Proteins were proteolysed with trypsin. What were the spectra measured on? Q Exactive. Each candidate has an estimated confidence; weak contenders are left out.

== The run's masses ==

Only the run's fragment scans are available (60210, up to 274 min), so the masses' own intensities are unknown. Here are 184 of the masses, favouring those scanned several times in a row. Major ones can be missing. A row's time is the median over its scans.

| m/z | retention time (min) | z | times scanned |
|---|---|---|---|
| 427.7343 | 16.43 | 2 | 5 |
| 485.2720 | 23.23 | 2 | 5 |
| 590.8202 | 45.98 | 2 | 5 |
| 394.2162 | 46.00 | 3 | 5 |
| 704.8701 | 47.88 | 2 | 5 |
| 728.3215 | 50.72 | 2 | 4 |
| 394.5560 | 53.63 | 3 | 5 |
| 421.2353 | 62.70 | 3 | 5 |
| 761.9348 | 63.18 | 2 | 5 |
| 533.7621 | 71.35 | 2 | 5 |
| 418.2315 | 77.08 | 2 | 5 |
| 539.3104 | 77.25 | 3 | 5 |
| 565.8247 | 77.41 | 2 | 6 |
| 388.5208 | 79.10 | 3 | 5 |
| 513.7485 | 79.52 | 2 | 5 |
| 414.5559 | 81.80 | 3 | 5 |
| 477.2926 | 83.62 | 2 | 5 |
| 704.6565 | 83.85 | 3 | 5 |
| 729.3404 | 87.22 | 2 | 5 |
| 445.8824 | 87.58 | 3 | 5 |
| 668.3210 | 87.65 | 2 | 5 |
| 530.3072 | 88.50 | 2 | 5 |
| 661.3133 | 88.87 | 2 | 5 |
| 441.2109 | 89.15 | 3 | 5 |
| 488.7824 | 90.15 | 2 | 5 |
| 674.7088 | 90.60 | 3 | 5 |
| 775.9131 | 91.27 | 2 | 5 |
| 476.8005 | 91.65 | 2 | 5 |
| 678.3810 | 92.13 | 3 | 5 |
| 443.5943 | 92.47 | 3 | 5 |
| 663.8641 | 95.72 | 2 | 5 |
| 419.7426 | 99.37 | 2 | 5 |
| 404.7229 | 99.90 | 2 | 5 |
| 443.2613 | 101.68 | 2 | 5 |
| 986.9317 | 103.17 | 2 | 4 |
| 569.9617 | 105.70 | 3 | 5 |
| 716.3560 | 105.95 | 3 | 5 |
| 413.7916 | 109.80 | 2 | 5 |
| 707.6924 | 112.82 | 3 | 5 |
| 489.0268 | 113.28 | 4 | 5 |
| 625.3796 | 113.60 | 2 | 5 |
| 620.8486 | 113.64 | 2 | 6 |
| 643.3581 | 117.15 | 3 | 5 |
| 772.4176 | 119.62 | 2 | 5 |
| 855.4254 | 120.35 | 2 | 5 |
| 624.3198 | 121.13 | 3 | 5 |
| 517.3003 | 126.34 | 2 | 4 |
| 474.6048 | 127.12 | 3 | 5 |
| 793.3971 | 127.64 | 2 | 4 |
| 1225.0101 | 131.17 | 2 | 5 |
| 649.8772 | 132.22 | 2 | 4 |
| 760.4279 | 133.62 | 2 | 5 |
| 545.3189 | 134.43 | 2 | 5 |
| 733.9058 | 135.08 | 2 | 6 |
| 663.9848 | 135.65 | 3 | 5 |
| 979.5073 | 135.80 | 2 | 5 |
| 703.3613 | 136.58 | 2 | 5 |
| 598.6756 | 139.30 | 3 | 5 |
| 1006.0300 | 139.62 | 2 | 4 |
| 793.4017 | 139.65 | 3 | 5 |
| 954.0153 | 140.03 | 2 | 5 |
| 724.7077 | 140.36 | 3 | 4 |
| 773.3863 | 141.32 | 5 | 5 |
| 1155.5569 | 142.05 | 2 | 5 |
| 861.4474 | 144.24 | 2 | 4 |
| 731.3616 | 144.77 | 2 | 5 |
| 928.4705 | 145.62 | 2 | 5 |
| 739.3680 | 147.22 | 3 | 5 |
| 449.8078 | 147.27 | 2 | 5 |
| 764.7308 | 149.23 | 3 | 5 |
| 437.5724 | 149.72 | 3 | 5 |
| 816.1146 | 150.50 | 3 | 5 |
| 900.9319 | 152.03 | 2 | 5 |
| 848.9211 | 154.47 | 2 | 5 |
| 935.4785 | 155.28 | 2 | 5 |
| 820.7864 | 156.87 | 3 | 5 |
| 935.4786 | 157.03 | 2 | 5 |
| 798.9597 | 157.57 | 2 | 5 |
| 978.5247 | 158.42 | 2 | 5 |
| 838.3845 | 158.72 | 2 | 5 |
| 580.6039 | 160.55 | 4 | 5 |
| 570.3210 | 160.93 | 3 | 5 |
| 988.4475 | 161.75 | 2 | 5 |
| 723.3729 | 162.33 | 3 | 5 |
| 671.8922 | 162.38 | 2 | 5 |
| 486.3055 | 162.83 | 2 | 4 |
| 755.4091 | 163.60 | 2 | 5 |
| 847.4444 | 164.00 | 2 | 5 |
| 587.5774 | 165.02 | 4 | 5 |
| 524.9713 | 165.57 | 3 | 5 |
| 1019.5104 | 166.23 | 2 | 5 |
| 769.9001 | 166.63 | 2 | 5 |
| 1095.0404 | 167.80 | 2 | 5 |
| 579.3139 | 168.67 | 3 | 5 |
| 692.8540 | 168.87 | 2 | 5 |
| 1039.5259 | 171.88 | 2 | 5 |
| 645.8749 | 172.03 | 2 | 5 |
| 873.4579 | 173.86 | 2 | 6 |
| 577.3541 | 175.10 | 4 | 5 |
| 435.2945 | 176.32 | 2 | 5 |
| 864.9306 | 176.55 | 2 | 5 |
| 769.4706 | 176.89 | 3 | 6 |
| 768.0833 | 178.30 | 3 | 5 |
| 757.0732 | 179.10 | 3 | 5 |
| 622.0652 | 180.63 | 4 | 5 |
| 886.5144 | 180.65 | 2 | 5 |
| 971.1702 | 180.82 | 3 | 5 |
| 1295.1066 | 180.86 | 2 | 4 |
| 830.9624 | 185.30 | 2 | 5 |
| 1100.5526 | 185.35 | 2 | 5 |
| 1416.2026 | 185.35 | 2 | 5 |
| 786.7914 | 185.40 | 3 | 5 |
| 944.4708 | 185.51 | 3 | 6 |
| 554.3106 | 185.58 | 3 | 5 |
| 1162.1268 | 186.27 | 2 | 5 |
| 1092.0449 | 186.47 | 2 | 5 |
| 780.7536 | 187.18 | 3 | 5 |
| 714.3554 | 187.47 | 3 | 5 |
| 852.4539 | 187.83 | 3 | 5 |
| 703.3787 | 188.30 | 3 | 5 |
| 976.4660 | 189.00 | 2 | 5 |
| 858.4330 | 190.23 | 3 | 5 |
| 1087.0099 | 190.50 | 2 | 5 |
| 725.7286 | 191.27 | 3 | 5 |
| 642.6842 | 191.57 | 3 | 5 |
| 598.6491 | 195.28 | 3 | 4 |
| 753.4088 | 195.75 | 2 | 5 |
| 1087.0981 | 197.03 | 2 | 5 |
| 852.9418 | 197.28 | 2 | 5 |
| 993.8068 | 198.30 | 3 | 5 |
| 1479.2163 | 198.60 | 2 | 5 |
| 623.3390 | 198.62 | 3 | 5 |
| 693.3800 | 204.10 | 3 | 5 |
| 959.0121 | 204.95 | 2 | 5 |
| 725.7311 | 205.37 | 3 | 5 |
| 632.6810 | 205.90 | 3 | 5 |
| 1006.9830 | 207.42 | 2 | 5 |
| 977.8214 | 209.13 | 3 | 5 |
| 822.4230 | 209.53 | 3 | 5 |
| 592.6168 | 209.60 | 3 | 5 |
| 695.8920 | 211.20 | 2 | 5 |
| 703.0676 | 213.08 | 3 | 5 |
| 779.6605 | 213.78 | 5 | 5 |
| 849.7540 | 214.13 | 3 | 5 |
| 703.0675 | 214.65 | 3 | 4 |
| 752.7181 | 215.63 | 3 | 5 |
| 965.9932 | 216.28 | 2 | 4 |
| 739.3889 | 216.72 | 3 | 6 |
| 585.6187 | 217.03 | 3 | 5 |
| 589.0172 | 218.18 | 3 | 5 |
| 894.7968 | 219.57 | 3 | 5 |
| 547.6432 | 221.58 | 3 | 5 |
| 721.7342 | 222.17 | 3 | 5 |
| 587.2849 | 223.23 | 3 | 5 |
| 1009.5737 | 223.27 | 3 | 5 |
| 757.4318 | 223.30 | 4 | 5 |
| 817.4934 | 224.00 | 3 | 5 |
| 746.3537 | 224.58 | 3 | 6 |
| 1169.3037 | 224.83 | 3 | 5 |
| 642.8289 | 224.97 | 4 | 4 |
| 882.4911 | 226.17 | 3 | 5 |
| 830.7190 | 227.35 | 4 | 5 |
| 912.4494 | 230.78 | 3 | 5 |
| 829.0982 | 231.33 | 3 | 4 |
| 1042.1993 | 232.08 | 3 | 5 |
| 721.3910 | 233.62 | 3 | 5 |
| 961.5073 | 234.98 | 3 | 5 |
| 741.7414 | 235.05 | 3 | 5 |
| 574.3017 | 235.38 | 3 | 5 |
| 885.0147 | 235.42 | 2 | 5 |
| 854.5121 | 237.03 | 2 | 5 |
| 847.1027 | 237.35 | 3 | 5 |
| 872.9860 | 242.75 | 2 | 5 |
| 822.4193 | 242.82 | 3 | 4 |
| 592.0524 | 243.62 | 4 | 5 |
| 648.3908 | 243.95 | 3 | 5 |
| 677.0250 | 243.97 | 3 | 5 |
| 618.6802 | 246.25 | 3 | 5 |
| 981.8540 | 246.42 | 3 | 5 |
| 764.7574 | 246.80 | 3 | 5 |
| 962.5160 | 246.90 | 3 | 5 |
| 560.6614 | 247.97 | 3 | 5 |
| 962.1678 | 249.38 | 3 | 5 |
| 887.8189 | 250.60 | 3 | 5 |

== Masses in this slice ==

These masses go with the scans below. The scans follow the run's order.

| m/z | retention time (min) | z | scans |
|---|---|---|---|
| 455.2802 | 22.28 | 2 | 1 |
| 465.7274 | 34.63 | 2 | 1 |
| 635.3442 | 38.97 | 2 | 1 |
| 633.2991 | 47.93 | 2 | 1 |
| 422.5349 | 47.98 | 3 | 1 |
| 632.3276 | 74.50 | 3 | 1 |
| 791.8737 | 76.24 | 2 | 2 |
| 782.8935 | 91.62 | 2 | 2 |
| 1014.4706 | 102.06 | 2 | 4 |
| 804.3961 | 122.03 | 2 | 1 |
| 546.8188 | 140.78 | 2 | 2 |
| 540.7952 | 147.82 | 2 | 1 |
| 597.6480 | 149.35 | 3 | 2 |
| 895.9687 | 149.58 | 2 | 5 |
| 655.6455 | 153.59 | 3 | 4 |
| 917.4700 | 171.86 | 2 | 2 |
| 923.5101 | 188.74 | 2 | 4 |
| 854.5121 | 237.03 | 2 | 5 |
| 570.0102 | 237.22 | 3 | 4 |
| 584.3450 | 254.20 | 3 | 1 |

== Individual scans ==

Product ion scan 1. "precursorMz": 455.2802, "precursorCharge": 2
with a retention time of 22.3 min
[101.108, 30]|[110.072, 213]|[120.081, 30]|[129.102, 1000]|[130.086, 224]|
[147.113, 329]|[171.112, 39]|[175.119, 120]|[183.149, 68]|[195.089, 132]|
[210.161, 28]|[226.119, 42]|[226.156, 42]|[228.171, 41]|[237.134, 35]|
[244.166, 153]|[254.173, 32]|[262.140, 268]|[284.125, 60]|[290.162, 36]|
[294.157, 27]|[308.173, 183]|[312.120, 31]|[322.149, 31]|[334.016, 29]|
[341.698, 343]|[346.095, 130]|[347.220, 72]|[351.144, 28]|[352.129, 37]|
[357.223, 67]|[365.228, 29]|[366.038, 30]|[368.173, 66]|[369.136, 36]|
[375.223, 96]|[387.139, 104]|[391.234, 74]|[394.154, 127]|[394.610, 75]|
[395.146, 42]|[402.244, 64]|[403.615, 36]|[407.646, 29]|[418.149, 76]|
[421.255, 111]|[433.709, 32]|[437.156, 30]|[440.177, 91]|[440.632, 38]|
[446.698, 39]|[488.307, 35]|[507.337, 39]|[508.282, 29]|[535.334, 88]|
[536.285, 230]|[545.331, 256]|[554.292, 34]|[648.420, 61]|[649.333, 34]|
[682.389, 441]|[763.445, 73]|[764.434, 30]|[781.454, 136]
Assignment: KVHAVIDK
Posterior probability: 99%
Assigned peaks: 147.113 y1; 262.140 y2; 375.223 y3; 545.331 y5; 682.389 y6; 341.698 y6^2+; 781.454 y7; 391.234 y7^2+; 228.171 b2; 365.228 b3; 535.334 b5; 648.420 b6; 763.445 b7; 129.102 y1-H2O; 130.086 y1-NH3; 764.434 y7-NH3; 210.161 b2-H2O; 347.220 b3-H2O; 101.108 a1; 507.337 a5; 171.112 internal AV; 237.134 internal VH; 308.173 internal VHA; 421.255 internal HAVI; 110.072 imm H

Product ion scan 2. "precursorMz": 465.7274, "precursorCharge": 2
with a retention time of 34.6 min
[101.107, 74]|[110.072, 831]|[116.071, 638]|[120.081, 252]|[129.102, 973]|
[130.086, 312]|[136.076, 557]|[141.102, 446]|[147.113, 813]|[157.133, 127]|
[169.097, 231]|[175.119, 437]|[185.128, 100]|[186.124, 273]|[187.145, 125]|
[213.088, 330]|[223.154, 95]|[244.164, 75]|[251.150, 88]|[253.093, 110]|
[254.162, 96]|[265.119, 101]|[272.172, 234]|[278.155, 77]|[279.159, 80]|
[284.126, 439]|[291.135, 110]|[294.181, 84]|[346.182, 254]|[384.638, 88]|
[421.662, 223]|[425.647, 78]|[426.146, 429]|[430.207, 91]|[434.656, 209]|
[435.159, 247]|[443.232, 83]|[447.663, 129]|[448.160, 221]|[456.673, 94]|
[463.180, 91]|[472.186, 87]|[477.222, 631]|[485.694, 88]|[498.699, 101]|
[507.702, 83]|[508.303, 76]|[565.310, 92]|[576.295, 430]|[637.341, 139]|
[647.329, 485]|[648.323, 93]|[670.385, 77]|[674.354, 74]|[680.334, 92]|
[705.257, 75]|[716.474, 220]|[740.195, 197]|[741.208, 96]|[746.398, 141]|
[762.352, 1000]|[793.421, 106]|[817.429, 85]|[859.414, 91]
Assignment: APDAVMGNR
Posterior probability: 99%
Assigned peaks: 175.119 y1; 346.182 y3; 477.222 y4; 576.295 y5; 647.329 y6; 762.352 y7; 859.414 y8; 430.207 y8^2+; 169.097 b2; 284.126 b3; 141.102 a2

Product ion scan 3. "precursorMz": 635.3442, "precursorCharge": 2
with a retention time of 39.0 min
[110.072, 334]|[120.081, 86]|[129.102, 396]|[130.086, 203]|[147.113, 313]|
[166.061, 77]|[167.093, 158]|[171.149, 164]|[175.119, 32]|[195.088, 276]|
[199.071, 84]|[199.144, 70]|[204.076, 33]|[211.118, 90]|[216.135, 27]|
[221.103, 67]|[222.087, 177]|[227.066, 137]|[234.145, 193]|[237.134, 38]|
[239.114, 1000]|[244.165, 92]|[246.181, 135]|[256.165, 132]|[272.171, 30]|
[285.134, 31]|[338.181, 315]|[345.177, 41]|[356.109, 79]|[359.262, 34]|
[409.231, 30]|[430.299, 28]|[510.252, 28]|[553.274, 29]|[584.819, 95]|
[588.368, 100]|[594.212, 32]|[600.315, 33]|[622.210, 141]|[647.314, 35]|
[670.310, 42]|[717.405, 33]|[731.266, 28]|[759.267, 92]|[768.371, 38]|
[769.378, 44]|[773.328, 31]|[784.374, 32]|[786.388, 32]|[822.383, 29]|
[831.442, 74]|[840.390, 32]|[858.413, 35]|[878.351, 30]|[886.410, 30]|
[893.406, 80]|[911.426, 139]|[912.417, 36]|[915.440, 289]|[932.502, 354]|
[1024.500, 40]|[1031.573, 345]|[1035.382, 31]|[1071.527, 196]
Assignment: THVTNEGTALVK
Posterior probability: 99%
Assigned peaks: 147.113 y1; 246.181 y2; 359.262 y3; 430.299 y4; 588.368 y6; 717.405 y7; 831.442 y8; 932.502 y9; 1031.573 y10; 584.819 y11^2+; 239.114 b2; 338.181 b3; 553.274 b5; 840.390 b8; 911.426 b9; 1024.500 b10; 129.102 y1-H2O; 130.086 y1-NH3; 221.103 b2-H2O; 822.383 b8-H2O; 893.406 b9-H2O; 211.118 a2; 237.134 internal HV; 110.072 imm H

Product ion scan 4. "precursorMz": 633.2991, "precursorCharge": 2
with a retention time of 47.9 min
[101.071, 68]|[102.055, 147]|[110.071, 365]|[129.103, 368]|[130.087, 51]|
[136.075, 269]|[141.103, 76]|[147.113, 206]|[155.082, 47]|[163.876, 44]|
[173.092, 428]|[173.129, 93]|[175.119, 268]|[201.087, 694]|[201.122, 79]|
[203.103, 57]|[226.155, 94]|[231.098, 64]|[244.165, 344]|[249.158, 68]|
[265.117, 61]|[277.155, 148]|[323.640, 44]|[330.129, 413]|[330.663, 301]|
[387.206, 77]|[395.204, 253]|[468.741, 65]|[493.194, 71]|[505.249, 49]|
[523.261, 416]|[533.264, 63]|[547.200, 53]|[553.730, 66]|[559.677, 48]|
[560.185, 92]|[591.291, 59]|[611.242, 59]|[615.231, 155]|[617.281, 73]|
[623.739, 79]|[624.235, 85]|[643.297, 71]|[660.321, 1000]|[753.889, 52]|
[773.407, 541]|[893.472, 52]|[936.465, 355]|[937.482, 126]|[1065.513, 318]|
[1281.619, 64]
Assignment: AEEYLHQYGR
Posterior probability: 99%
Assigned peaks: 175.119 y1; 395.204 y3; 523.261 y4; 660.321 y5; 330.663 y5^2+; 773.407 y6; 387.206 y6^2+; 936.465 y7; 468.741 y7^2+; 1065.513 y8; 533.264 y8^2+; 201.087 b2; 330.129 b3; 493.194 b4; 505.249 y4-H2O; 643.297 y5-NH3; 173.092 a2; 249.158 internal YL-CO; 277.155 internal YL; 101.071 imm Q; 102.055 imm E; 110.071 imm H; 136.075 imm Y

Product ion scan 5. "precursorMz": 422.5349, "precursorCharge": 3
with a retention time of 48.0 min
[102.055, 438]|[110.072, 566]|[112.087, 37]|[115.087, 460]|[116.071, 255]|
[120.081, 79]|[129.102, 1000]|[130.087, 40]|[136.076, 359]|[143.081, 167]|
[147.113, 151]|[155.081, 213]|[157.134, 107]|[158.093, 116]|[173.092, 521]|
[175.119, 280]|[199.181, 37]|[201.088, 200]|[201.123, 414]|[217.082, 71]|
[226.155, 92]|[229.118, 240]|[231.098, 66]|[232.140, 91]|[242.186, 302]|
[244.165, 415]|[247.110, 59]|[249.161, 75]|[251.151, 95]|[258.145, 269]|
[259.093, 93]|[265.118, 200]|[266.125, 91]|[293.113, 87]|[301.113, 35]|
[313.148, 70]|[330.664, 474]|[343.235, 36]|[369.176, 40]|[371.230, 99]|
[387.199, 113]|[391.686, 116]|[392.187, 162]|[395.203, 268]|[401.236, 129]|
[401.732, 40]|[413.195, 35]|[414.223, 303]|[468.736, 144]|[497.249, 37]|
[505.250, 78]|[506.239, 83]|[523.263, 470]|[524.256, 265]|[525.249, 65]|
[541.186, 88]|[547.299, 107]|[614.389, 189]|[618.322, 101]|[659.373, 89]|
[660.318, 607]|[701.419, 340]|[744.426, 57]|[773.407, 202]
The same neutral mass as scan 4, in a different charge state and at about the same time. The peaks in common include scan 4's y1, y3, y4, y5, y5^2+, y6, y6^2+ and y7^2+.
Assignment: AEEYLHQYGR
Posterior probability: 99%
Assigned peaks: 175.119 y1; 232.140 y2; 395.203 y3; 523.263 y4; 660.318 y5; 330.664 y5^2+; 773.407 y6; 387.199 y6^2+; 468.736 y7^2+; 201.088 b2; 158.093 y1-NH3; 505.250 y4-H2O; 506.239 y4-NH3; 524.256 y8-H2O^2+; 173.092 a2; 102.055 imm E; 110.072 imm H; 112.087 imm R-NH3; 136.076 imm Y

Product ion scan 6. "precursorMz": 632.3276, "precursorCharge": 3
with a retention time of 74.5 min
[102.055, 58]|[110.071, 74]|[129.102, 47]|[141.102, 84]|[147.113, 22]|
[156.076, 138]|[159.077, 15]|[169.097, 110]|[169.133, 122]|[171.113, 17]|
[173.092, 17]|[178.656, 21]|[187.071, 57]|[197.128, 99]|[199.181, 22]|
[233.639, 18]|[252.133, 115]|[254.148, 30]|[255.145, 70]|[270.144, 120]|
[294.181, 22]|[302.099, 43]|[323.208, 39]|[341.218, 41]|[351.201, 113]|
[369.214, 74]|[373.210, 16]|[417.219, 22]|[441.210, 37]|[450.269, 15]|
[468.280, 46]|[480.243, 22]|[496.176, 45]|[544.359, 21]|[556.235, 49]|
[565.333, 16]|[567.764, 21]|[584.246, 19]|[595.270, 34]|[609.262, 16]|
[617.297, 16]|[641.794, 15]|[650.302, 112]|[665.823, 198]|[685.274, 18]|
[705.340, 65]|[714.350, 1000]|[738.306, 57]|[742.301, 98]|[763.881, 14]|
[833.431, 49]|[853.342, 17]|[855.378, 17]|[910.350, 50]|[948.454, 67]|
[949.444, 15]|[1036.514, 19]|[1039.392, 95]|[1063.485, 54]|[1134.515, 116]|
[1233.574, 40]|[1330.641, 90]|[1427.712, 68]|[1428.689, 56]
Assignment: ARM(ox)SVGPSSSSAVPPHRR
Posterior probability: 85%
Assigned peaks: 468.280 y3; 565.333 y4; 1063.485 b11; 1134.515 b12; 567.764 b12^2+; 1233.574 b13; 617.297 b13^2+; 1330.641 b14; 665.823 b14^2+; 1427.712 b15; 714.350 b15^2+; 450.269 y3-H2O; 705.340 b15-H2O^2+; 159.077 internal SA; 169.133 internal VP-CO; 171.113 internal AV; 197.128 internal VP; 254.148 internal VGP; 294.181 internal VPP; 110.071 imm H

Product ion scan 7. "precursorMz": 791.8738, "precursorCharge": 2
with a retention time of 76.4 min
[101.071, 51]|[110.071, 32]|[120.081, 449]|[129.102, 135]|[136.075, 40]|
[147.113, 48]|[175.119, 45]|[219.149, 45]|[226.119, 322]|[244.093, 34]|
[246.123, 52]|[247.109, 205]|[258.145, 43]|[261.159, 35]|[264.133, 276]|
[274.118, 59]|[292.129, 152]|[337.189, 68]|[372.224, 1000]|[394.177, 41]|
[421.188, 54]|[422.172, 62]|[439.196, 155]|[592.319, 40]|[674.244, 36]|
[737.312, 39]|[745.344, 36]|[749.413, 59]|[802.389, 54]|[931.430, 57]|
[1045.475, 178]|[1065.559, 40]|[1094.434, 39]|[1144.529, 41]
Assignment: QYFVNEDDTVPQK
Posterior probability: 99%
Assigned peaks: 147.113 y1; 372.224 y3; 802.389 y7; 931.430 y8; 1045.475 y9; 1144.529 y10; 292.129 b2; 439.196 b3; 129.102 y1-H2O; 258.145 y2-NH3; 274.118 b2-H2O; 421.188 b3-H2O; 422.172 b3-NH3; 1094.434 b9-H2O; 101.071 a1; 264.133 a2; 226.119 internal PQ; 244.093 internal NE; 120.081 imm F; 136.075 imm Y

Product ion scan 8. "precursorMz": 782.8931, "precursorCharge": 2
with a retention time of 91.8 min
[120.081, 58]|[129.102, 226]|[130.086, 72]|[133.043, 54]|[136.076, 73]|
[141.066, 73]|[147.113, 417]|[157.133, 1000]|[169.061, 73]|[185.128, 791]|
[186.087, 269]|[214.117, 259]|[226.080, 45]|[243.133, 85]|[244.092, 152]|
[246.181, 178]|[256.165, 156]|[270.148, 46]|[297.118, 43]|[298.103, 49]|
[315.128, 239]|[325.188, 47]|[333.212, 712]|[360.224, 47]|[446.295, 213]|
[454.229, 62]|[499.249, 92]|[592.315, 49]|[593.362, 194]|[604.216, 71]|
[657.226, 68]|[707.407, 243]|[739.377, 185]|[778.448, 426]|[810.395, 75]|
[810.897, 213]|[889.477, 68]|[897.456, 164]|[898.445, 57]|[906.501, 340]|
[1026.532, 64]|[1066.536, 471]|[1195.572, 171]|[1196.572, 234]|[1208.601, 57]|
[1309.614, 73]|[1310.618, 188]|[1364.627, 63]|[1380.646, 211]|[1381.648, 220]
Assignment: AIANEC(cam)QANFISVK
Posterior probability: 99%
Assigned peaks: 147.113 y1; 246.181 y2; 333.212 y3; 446.295 y4; 593.362 y5; 707.407 y6; 778.448 y7; 906.501 y8; 1066.536 y9; 1195.572 y10; 1309.614 y11; 1380.646 y12; 185.128 b2; 256.165 b3; 499.249 b5; 129.102 y1-H2O; 130.086 y1-NH3; 889.477 y8-NH3; 157.133 a2; 186.087 internal AN; 226.080 internal NE-H2O; 244.092 internal NE; 297.118 internal ANE-H2O; 315.128 internal ANE; 120.081 imm F; 133.043 imm C(cam); 1196.572 y10 isotope; 1381.648 y12 isotope

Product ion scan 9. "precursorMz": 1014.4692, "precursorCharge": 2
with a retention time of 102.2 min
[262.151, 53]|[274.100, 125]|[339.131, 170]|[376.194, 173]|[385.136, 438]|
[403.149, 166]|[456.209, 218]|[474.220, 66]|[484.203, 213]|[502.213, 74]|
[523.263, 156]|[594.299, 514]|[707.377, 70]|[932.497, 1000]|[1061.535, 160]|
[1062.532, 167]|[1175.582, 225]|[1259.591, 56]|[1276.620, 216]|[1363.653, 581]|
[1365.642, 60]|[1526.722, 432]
Assignment: ETGDVYSTNEPQIAFNSR
Posterior probability: 99%
Assigned peaks: 262.151 y2; 376.194 y3; 523.263 y4; 594.299 y5; 707.377 y6; 932.497 y8; 1061.535 y9; 1175.582 y10; 1276.620 y11; 1363.653 y12; 1526.722 y13; 403.149 b4; 502.213 b5; 1259.591 y11-NH3; 385.136 b4-H2O; 484.203 b5-H2O; 474.220 a5; 1062.532 y9 isotope

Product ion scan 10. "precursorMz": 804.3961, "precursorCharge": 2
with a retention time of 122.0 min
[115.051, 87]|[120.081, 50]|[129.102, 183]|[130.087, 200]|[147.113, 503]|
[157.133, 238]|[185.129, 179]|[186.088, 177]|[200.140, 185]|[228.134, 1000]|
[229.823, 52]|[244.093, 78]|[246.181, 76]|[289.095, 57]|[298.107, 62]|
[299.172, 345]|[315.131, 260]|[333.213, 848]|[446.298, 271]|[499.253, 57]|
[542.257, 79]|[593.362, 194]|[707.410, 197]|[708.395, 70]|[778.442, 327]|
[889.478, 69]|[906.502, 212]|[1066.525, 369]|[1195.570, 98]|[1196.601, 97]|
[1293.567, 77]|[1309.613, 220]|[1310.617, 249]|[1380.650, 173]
Against scan 8, this peptide measures about 43.01 Da heavier. Recurring here: that scan's y5, y6, y7, y8, y9, y10, y11 and y12. Shifted by that mass: scan 8's b2 to 228.134, b3 to 299.172, b5 to 542.257.
Assignment: (carb)-AIANEC(cam)QANFISVK
Posterior probability: 85%
Assigned peaks: 147.113 y1; 246.181 y2; 333.213 y3; 446.298 y4; 593.362 y5; 707.410 y6; 778.442 y7; 906.502 y8; 1066.525 y9; 1195.570 y10; 1309.613 y11; 1380.650 y12; 115.051 b1; 228.134 b2; 299.172 b3; 542.257 b5; 129.102 y1-H2O; 130.087 y1-NH3; 889.478 y8-NH3; 200.140 a2; 157.133 internal IA-CO; 185.129 internal IA; 186.088 internal AN; 244.093 internal NE; 289.095 internal C(cam)Q; 315.131 internal ANE; 120.081 imm F; 1310.617 y11 isotope

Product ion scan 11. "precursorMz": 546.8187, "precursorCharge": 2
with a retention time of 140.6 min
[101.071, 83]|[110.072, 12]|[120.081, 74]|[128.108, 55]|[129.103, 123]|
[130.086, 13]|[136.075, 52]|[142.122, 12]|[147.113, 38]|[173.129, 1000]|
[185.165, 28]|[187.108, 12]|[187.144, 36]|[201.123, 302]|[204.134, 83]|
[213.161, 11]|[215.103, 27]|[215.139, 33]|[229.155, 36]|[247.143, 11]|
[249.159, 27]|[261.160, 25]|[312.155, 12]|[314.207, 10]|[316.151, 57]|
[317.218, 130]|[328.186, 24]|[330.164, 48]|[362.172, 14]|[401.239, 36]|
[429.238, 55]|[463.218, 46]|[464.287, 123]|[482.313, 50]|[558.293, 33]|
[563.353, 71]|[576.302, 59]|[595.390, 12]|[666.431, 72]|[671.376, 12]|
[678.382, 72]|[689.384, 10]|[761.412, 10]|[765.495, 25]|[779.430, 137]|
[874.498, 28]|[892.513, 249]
Assignment: TVLTDVFLGK
Posterior probability: 99%
Assigned peaks: 147.113 y1; 204.134 y2; 317.218 y3; 464.287 y4; 563.353 y5; 678.382 y6; 779.430 y7; 892.513 y8; 201.123 b2; 314.207 b3; 129.103 y1-H2O; 130.086 y1-NH3; 187.108 y2-NH3; 761.412 y7-H2O; 874.498 y8-H2O; 173.129 a2; 185.165 internal VL-CO; 187.144 internal LT-CO; 213.161 internal VL; 215.103 internal DV; 215.139 internal LT; 247.143 internal VF; 261.160 internal FL; 312.155 internal LTD-H2O; 316.151 internal TDV; 330.164 internal LTD; 362.172 internal DVF; 429.238 internal VLTD; 463.218 internal TDVF; 120.081 imm F

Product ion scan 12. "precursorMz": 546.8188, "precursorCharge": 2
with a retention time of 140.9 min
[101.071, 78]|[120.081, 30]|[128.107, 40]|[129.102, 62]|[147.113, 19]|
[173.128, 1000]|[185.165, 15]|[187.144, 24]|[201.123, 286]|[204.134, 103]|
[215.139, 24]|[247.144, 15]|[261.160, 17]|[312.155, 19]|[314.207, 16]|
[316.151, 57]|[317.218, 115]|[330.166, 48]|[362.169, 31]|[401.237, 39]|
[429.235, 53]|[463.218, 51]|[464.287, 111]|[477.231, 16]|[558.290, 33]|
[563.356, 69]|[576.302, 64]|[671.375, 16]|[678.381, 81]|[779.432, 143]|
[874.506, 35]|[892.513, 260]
Same precursor as scan 11 and at about the same time. Shared peaks include scan 11's y1, y2, y3, y4, y5, y6, y7 and y8.
Assignment: TVLTDVFLGK
Posterior probability: 99%
Assigned peaks: 147.113 y1; 204.134 y2; 317.218 y3; 464.287 y4; 563.356 y5; 678.381 y6; 779.432 y7; 892.513 y8; 201.123 b2; 314.207 b3; 129.102 y1-H2O; 874.506 y8-H2O; 173.128 a2; 187.144 internal LT-CO; 215.139 internal LT; 247.144 internal VF; 261.160 internal FL; 312.155 internal LTD-H2O; 316.151 internal TDV; 330.166 internal LTD; 362.169 internal DVF; 429.235 internal VLTD; 463.218 internal TDVF; 120.081 imm F

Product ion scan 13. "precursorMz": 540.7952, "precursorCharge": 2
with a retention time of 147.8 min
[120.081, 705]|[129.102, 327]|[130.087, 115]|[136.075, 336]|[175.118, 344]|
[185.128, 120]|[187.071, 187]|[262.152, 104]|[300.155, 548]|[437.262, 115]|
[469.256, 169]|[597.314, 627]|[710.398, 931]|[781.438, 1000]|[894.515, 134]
Assignment: ADLALQFFR
Posterior probability: 99%
Assigned peaks: 175.118 y1; 469.256 y3; 597.314 y4; 710.398 y5; 781.438 y6; 894.515 y7; 187.071 b2; 300.155 b3; 185.128 internal LA; 120.081 imm F

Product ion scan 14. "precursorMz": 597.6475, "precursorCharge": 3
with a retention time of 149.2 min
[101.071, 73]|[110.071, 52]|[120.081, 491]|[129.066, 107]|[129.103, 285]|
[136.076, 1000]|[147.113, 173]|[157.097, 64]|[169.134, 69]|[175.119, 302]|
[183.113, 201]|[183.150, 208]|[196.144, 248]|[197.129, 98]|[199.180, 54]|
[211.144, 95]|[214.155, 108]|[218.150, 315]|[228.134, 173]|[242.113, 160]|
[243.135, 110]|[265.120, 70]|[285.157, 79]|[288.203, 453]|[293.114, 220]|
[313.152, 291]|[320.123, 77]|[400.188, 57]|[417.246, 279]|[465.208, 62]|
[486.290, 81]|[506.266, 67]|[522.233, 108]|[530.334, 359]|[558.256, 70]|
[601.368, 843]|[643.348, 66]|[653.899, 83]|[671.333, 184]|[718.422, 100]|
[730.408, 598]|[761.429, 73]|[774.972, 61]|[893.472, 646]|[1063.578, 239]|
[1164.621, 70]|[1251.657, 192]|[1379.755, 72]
Assignment: GAVPSGASTGIYEALELR
Posterior probability: 99%
Assigned peaks: 175.119 y1; 288.203 y2; 417.246 y3; 530.334 y4; 601.368 y5; 730.408 y6; 893.472 y7; 1063.578 y9; 1164.621 y10; 1251.657 y11; 129.066 b2; 228.134 b3; 101.071 a2; 169.134 internal VP-CO; 197.129 internal VP; 242.113 internal PSG; 243.135 internal LE; 265.120 internal YE-CO; 293.114 internal YE; 313.152 internal PSGA; 136.076 imm Y

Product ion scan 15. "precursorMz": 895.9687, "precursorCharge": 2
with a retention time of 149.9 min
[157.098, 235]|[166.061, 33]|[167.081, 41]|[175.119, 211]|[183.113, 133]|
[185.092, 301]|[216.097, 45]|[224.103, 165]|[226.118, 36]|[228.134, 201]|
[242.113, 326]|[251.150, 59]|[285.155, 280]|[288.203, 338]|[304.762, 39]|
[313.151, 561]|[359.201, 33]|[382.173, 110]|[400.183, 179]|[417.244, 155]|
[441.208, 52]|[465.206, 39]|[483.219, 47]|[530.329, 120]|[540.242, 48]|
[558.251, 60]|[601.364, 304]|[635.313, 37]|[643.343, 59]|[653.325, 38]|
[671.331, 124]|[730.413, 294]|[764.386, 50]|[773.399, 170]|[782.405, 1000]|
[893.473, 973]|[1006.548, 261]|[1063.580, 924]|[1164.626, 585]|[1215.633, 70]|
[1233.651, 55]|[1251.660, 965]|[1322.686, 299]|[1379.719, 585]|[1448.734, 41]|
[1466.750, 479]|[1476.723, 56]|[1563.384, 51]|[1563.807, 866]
The same neutral mass as scan 14, at another charge. The peaks in common include that scan's y3, y4, y5, y6, y7, y9, y10 and y11.
Assignment: GAVPSGASTGIYEALELR
Posterior probability: 99%
Assigned peaks: 175.119 y1; 288.203 y2; 417.244 y3; 530.329 y4; 601.364 y5; 730.413 y6; 893.473 y7; 1006.548 y8; 1063.580 y9; 1164.626 y10; 1251.660 y11; 1322.686 y12; 1379.719 y13; 1466.750 y14; 1563.807 y15; 782.405 y15^2+; 228.134 b3; 1233.651 y11-H2O; 1448.734 y14-H2O; 773.399 y15-H2O^2+; 157.098 internal PS-CO; 167.081 internal PS-H2O; 185.092 internal PS; 216.097 internal SGA; 224.103 internal PSG-H2O; 242.113 internal PSG; 313.151 internal PSGA; 400.183 internal PSGAS

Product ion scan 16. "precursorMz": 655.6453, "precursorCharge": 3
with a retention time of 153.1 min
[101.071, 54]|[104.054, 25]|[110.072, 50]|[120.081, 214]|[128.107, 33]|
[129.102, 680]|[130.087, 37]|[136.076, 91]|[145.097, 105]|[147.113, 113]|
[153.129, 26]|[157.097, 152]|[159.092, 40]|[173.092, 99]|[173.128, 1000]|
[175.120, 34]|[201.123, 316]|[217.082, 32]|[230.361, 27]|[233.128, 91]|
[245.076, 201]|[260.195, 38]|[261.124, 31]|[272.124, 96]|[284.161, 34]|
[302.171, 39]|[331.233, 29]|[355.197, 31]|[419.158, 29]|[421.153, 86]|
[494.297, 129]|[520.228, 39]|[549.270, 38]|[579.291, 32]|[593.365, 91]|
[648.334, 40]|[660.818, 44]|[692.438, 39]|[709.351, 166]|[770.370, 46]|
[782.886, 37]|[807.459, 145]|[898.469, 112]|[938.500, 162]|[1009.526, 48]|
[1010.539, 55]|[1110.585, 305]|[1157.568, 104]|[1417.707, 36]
Assignment: GVDEFPYC(cam)VHLVSWEK
Posterior probability: 99%
Assigned peaks: 147.113 y1; 549.270 y4; 648.334 y5; 898.469 y7; 1157.568 y9; 579.291 y9^2+; 660.818 y10^2+; 1417.707 y11; 709.351 y11^2+; 782.886 y12^2+; 157.097 b2; 272.124 b3; 130.087 y1-NH3; 129.102 a2; 421.153 internal PYC(cam); 770.370 internal PYC(cam)VHL; 110.072 imm H; 120.081 imm F; 136.076 imm Y; 159.092 imm W
Looks chimeric with: TVTAMDVVYALK, 2+, precursor 655.85. Ions: 201.123 b2; 260.195 y2; 302.171 b3; 331.233 y3; 494.297 y4; 593.365 y5; 692.438 y6; 807.459 y7; 938.500 y8; 1110.585 y10

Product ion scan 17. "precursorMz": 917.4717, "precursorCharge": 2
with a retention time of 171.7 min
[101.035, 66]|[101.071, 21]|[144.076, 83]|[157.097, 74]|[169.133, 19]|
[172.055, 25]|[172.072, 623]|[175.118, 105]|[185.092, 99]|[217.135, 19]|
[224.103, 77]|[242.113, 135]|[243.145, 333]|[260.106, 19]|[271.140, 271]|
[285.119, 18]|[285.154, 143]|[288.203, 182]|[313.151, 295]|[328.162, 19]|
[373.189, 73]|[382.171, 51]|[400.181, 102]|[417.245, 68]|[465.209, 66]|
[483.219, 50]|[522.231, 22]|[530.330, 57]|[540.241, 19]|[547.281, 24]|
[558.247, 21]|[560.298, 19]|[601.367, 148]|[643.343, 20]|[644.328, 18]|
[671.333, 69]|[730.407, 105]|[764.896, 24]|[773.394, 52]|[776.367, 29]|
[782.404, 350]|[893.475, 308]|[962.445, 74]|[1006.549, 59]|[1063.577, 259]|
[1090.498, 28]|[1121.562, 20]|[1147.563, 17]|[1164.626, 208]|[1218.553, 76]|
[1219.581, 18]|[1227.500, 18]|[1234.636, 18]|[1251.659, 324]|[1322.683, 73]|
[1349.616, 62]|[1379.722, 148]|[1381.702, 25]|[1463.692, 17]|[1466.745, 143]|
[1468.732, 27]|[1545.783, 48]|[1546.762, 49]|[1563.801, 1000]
Relative to scan 15, this peptide measures about 43.01 Da heavier. The peaks in common include that scan's y9, y10, y11, y12, y13, y14, y15 and y15^2+. Shifted by that mass: that scan's b3 to 271.140.
Assignment: (carb)-GAVPSGASTGIYEALELR
Posterior probability: 90%
Assigned peaks: 175.118 y1; 288.203 y2; 417.245 y3; 530.330 y4; 601.367 y5; 730.407 y6; 893.475 y7; 1006.549 y8; 1063.577 y9; 1164.626 y10; 1251.659 y11; 1322.683 y12; 1379.722 y13; 1466.745 y14; 1563.801 y15; 782.404 y15^2+; 101.035 b1; 172.072 b2; 271.140 b3; 1234.636 y11-NH3; 1545.783 y15-H2O; 773.394 y15-H2O^2+; 144.076 a2; 243.145 a3; 157.097 internal PS-CO; 185.092 internal PS; 224.103 internal PSG-H2O; 242.113 internal PSG; 313.151 internal PSGA; 400.181 internal PSGAS

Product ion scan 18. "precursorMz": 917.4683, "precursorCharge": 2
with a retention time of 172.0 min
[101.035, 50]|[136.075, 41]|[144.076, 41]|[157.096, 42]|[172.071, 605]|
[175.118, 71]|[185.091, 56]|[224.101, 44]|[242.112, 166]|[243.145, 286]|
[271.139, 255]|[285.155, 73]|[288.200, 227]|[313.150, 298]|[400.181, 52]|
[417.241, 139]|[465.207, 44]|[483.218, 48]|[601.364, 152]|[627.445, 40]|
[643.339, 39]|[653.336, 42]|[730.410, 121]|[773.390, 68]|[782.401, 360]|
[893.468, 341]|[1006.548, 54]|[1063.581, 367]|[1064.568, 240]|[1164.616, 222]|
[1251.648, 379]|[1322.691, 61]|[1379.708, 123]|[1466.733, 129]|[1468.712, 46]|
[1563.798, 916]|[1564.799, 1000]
The same precursor as scan 17 and at about the same time. The peaks in common include that scan's y9, y10, y11, y12, y13, y14, y15 and y15^2+.
Assignment: (carb)-GAVPSGASTGIYEALELR
Posterior probability: 85%
Assigned peaks: 175.118 y1; 288.200 y2; 417.241 y3; 601.364 y5; 730.410 y6; 893.468 y7; 1006.548 y8; 1063.581 y9; 1164.616 y10; 1251.648 y11; 1322.691 y12; 1379.708 y13; 1466.733 y14; 1563.798 y15; 782.401 y15^2+; 101.035 b1; 172.071 b2; 271.139 b3; 653.336 y12-NH3^2+; 773.390 y15-H2O^2+; 144.076 a2; 243.145 a3; 157.096 internal PS-CO; 185.091 internal PS; 224.101 internal PSG-H2O; 242.112 internal PSG; 313.150 internal PSGA; 400.181 internal PSGAS; 136.075 imm Y; 1564.799 y15 isotope

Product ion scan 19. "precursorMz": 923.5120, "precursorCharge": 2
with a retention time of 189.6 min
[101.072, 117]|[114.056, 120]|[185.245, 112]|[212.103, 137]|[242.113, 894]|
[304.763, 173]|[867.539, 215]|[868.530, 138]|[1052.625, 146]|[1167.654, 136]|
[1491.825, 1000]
Assignment: (ac)-AQIPNLDNAPLNLAALR
Posterior probability: 90%
Assigned peaks: 867.539 y8; 1052.625 y10; 1167.654 y11; 1491.825 y14; 114.056 b1; 242.113 b2; 212.103 internal PN; 101.072 imm Q

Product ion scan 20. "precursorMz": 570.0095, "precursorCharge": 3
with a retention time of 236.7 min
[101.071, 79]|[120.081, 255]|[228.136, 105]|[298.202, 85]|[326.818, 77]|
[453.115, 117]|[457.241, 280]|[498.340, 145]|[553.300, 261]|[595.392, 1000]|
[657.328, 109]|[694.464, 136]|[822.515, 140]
Assignment: ENILGFIVQVPPLLR
Posterior probability: 90%
Assigned peaks: 498.340 y4; 595.392 y5; 298.202 y5^2+; 694.464 y6; 822.515 y7; 657.328 b6-NH3; 228.136 internal NI; 101.071 imm Q; 120.081 imm F

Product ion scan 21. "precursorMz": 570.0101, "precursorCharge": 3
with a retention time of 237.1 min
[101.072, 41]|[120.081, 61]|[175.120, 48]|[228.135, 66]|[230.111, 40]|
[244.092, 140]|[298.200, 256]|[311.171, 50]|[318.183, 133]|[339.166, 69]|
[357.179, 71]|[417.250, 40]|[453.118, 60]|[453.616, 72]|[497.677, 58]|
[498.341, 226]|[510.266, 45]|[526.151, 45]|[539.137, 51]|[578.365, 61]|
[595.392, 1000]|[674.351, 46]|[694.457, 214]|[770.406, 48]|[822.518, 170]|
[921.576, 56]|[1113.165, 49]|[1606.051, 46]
The same precursor as scan 20 and at about the same time. Shared peaks include that scan's y4, y5, y5^2+, y6 and y7.
Assignment: ENILGFIVQVPPLLR
Posterior probability: 99%
Assigned peaks: 175.120 y1; 498.341 y4; 595.392 y5; 298.200 y5^2+; 694.457 y6; 822.518 y7; 921.576 y8; 244.092 b2; 357.179 b3; 674.351 b6; 578.365 y5-NH3; 339.166 b3-H2O; 770.406 b7-NH3; 228.135 internal NI; 318.183 internal LGF; 417.250 internal GFIV; 101.072 imm Q; 120.081 imm F

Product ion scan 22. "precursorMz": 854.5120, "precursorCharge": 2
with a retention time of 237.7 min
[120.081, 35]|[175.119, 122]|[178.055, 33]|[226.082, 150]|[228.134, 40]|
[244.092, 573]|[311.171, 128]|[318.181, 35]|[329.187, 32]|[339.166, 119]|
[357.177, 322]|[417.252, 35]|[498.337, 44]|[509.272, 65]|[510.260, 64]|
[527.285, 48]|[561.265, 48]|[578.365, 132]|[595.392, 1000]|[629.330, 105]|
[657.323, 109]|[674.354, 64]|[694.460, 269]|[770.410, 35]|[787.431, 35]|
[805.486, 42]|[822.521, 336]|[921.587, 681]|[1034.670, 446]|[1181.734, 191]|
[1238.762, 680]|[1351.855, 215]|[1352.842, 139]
Same neutral mass as scan 21, in a different charge state. The peaks in common include scan 21's b3, b6, y1, y4, y5, y6, y7 and y8.
Assignment: ENILGFIVQVPPLLR
Posterior probability: 99%
Assigned peaks: 175.119 y1; 498.337 y4; 595.392 y5; 694.460 y6; 822.521 y7; 921.587 y8; 1034.670 y9; 1181.734 y10; 1238.762 y11; 1351.855 y12; 244.092 b2; 357.177 b3; 527.285 b5; 674.354 b6; 787.431 b7; 578.365 y5-NH3; 805.486 y7-NH3; 226.082 b2-H2O; 339.166 b3-H2O; 509.272 b5-H2O; 510.260 b5-NH3; 657.323 b6-NH3; 770.410 b7-NH3; 228.134 internal NI; 318.181 internal LGF; 417.252 internal GFIV; 120.081 imm F

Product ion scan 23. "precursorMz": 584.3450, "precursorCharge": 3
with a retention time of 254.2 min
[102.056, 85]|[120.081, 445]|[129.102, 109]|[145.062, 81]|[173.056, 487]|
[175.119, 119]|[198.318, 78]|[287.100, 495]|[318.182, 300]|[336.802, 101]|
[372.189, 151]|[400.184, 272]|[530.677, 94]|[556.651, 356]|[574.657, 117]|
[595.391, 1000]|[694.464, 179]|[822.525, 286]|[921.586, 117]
Against scan 22, this peptide measures about 43.00 Da heavier. Shared peaks include scan 22's y1, y5, y6, y7 and y8. Shifted by that mass: scan 22's b2 to 287.100, b3 to 400.184.
Assignment: (carb)-ENILGFIVQVPPLLR
Posterior probability: 90%
Assigned peaks: 175.119 y1; 595.391 y5; 694.464 y6; 822.525 y7; 921.586 y8; 173.056 b1; 287.100 b2; 400.184 b3; 145.062 a1; 372.189 a3; 318.182 internal LGF; 102.056 imm E; 120.081 imm F

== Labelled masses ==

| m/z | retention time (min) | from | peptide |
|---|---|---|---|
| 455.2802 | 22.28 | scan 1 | KVHAVIDK |
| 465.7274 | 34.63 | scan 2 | APDAVMGNR |
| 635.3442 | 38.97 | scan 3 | THVTNEGTALVK |
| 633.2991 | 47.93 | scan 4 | AEEYLHQYGR |
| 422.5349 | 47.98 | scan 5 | AEEYLHQYGR |
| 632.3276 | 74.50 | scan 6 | ARM(ox)SVGPSSSSAVPPHRR |
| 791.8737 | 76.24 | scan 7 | QYFVNEDDTVPQK |
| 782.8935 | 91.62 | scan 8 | AIANEC(cam)QANFISVK |
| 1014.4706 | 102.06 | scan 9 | ETGDVYSTNEPQIAFNSR |
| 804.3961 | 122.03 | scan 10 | (carb)-AIANEC(cam)QANFISVK |
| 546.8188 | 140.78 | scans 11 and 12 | TVLTDVFLGK |
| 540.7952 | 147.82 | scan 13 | ADLALQFFR |
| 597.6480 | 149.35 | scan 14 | GAVPSGASTGIYEALELR |
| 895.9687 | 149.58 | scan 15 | GAVPSGASTGIYEALELR |
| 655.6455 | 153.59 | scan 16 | GVDEFPYC(cam)VHLVSWEK |
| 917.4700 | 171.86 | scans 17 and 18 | (carb)-GAVPSGASTGIYEALELR |
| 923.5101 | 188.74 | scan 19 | (ac)-AQIPNLDNAPLNLAALR |
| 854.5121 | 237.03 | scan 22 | ENILGFIVQVPPLLR |
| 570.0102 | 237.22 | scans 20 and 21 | ENILGFIVQVPPLLR |
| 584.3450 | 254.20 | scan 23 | (carb)-ENILGFIVQVPPLLR |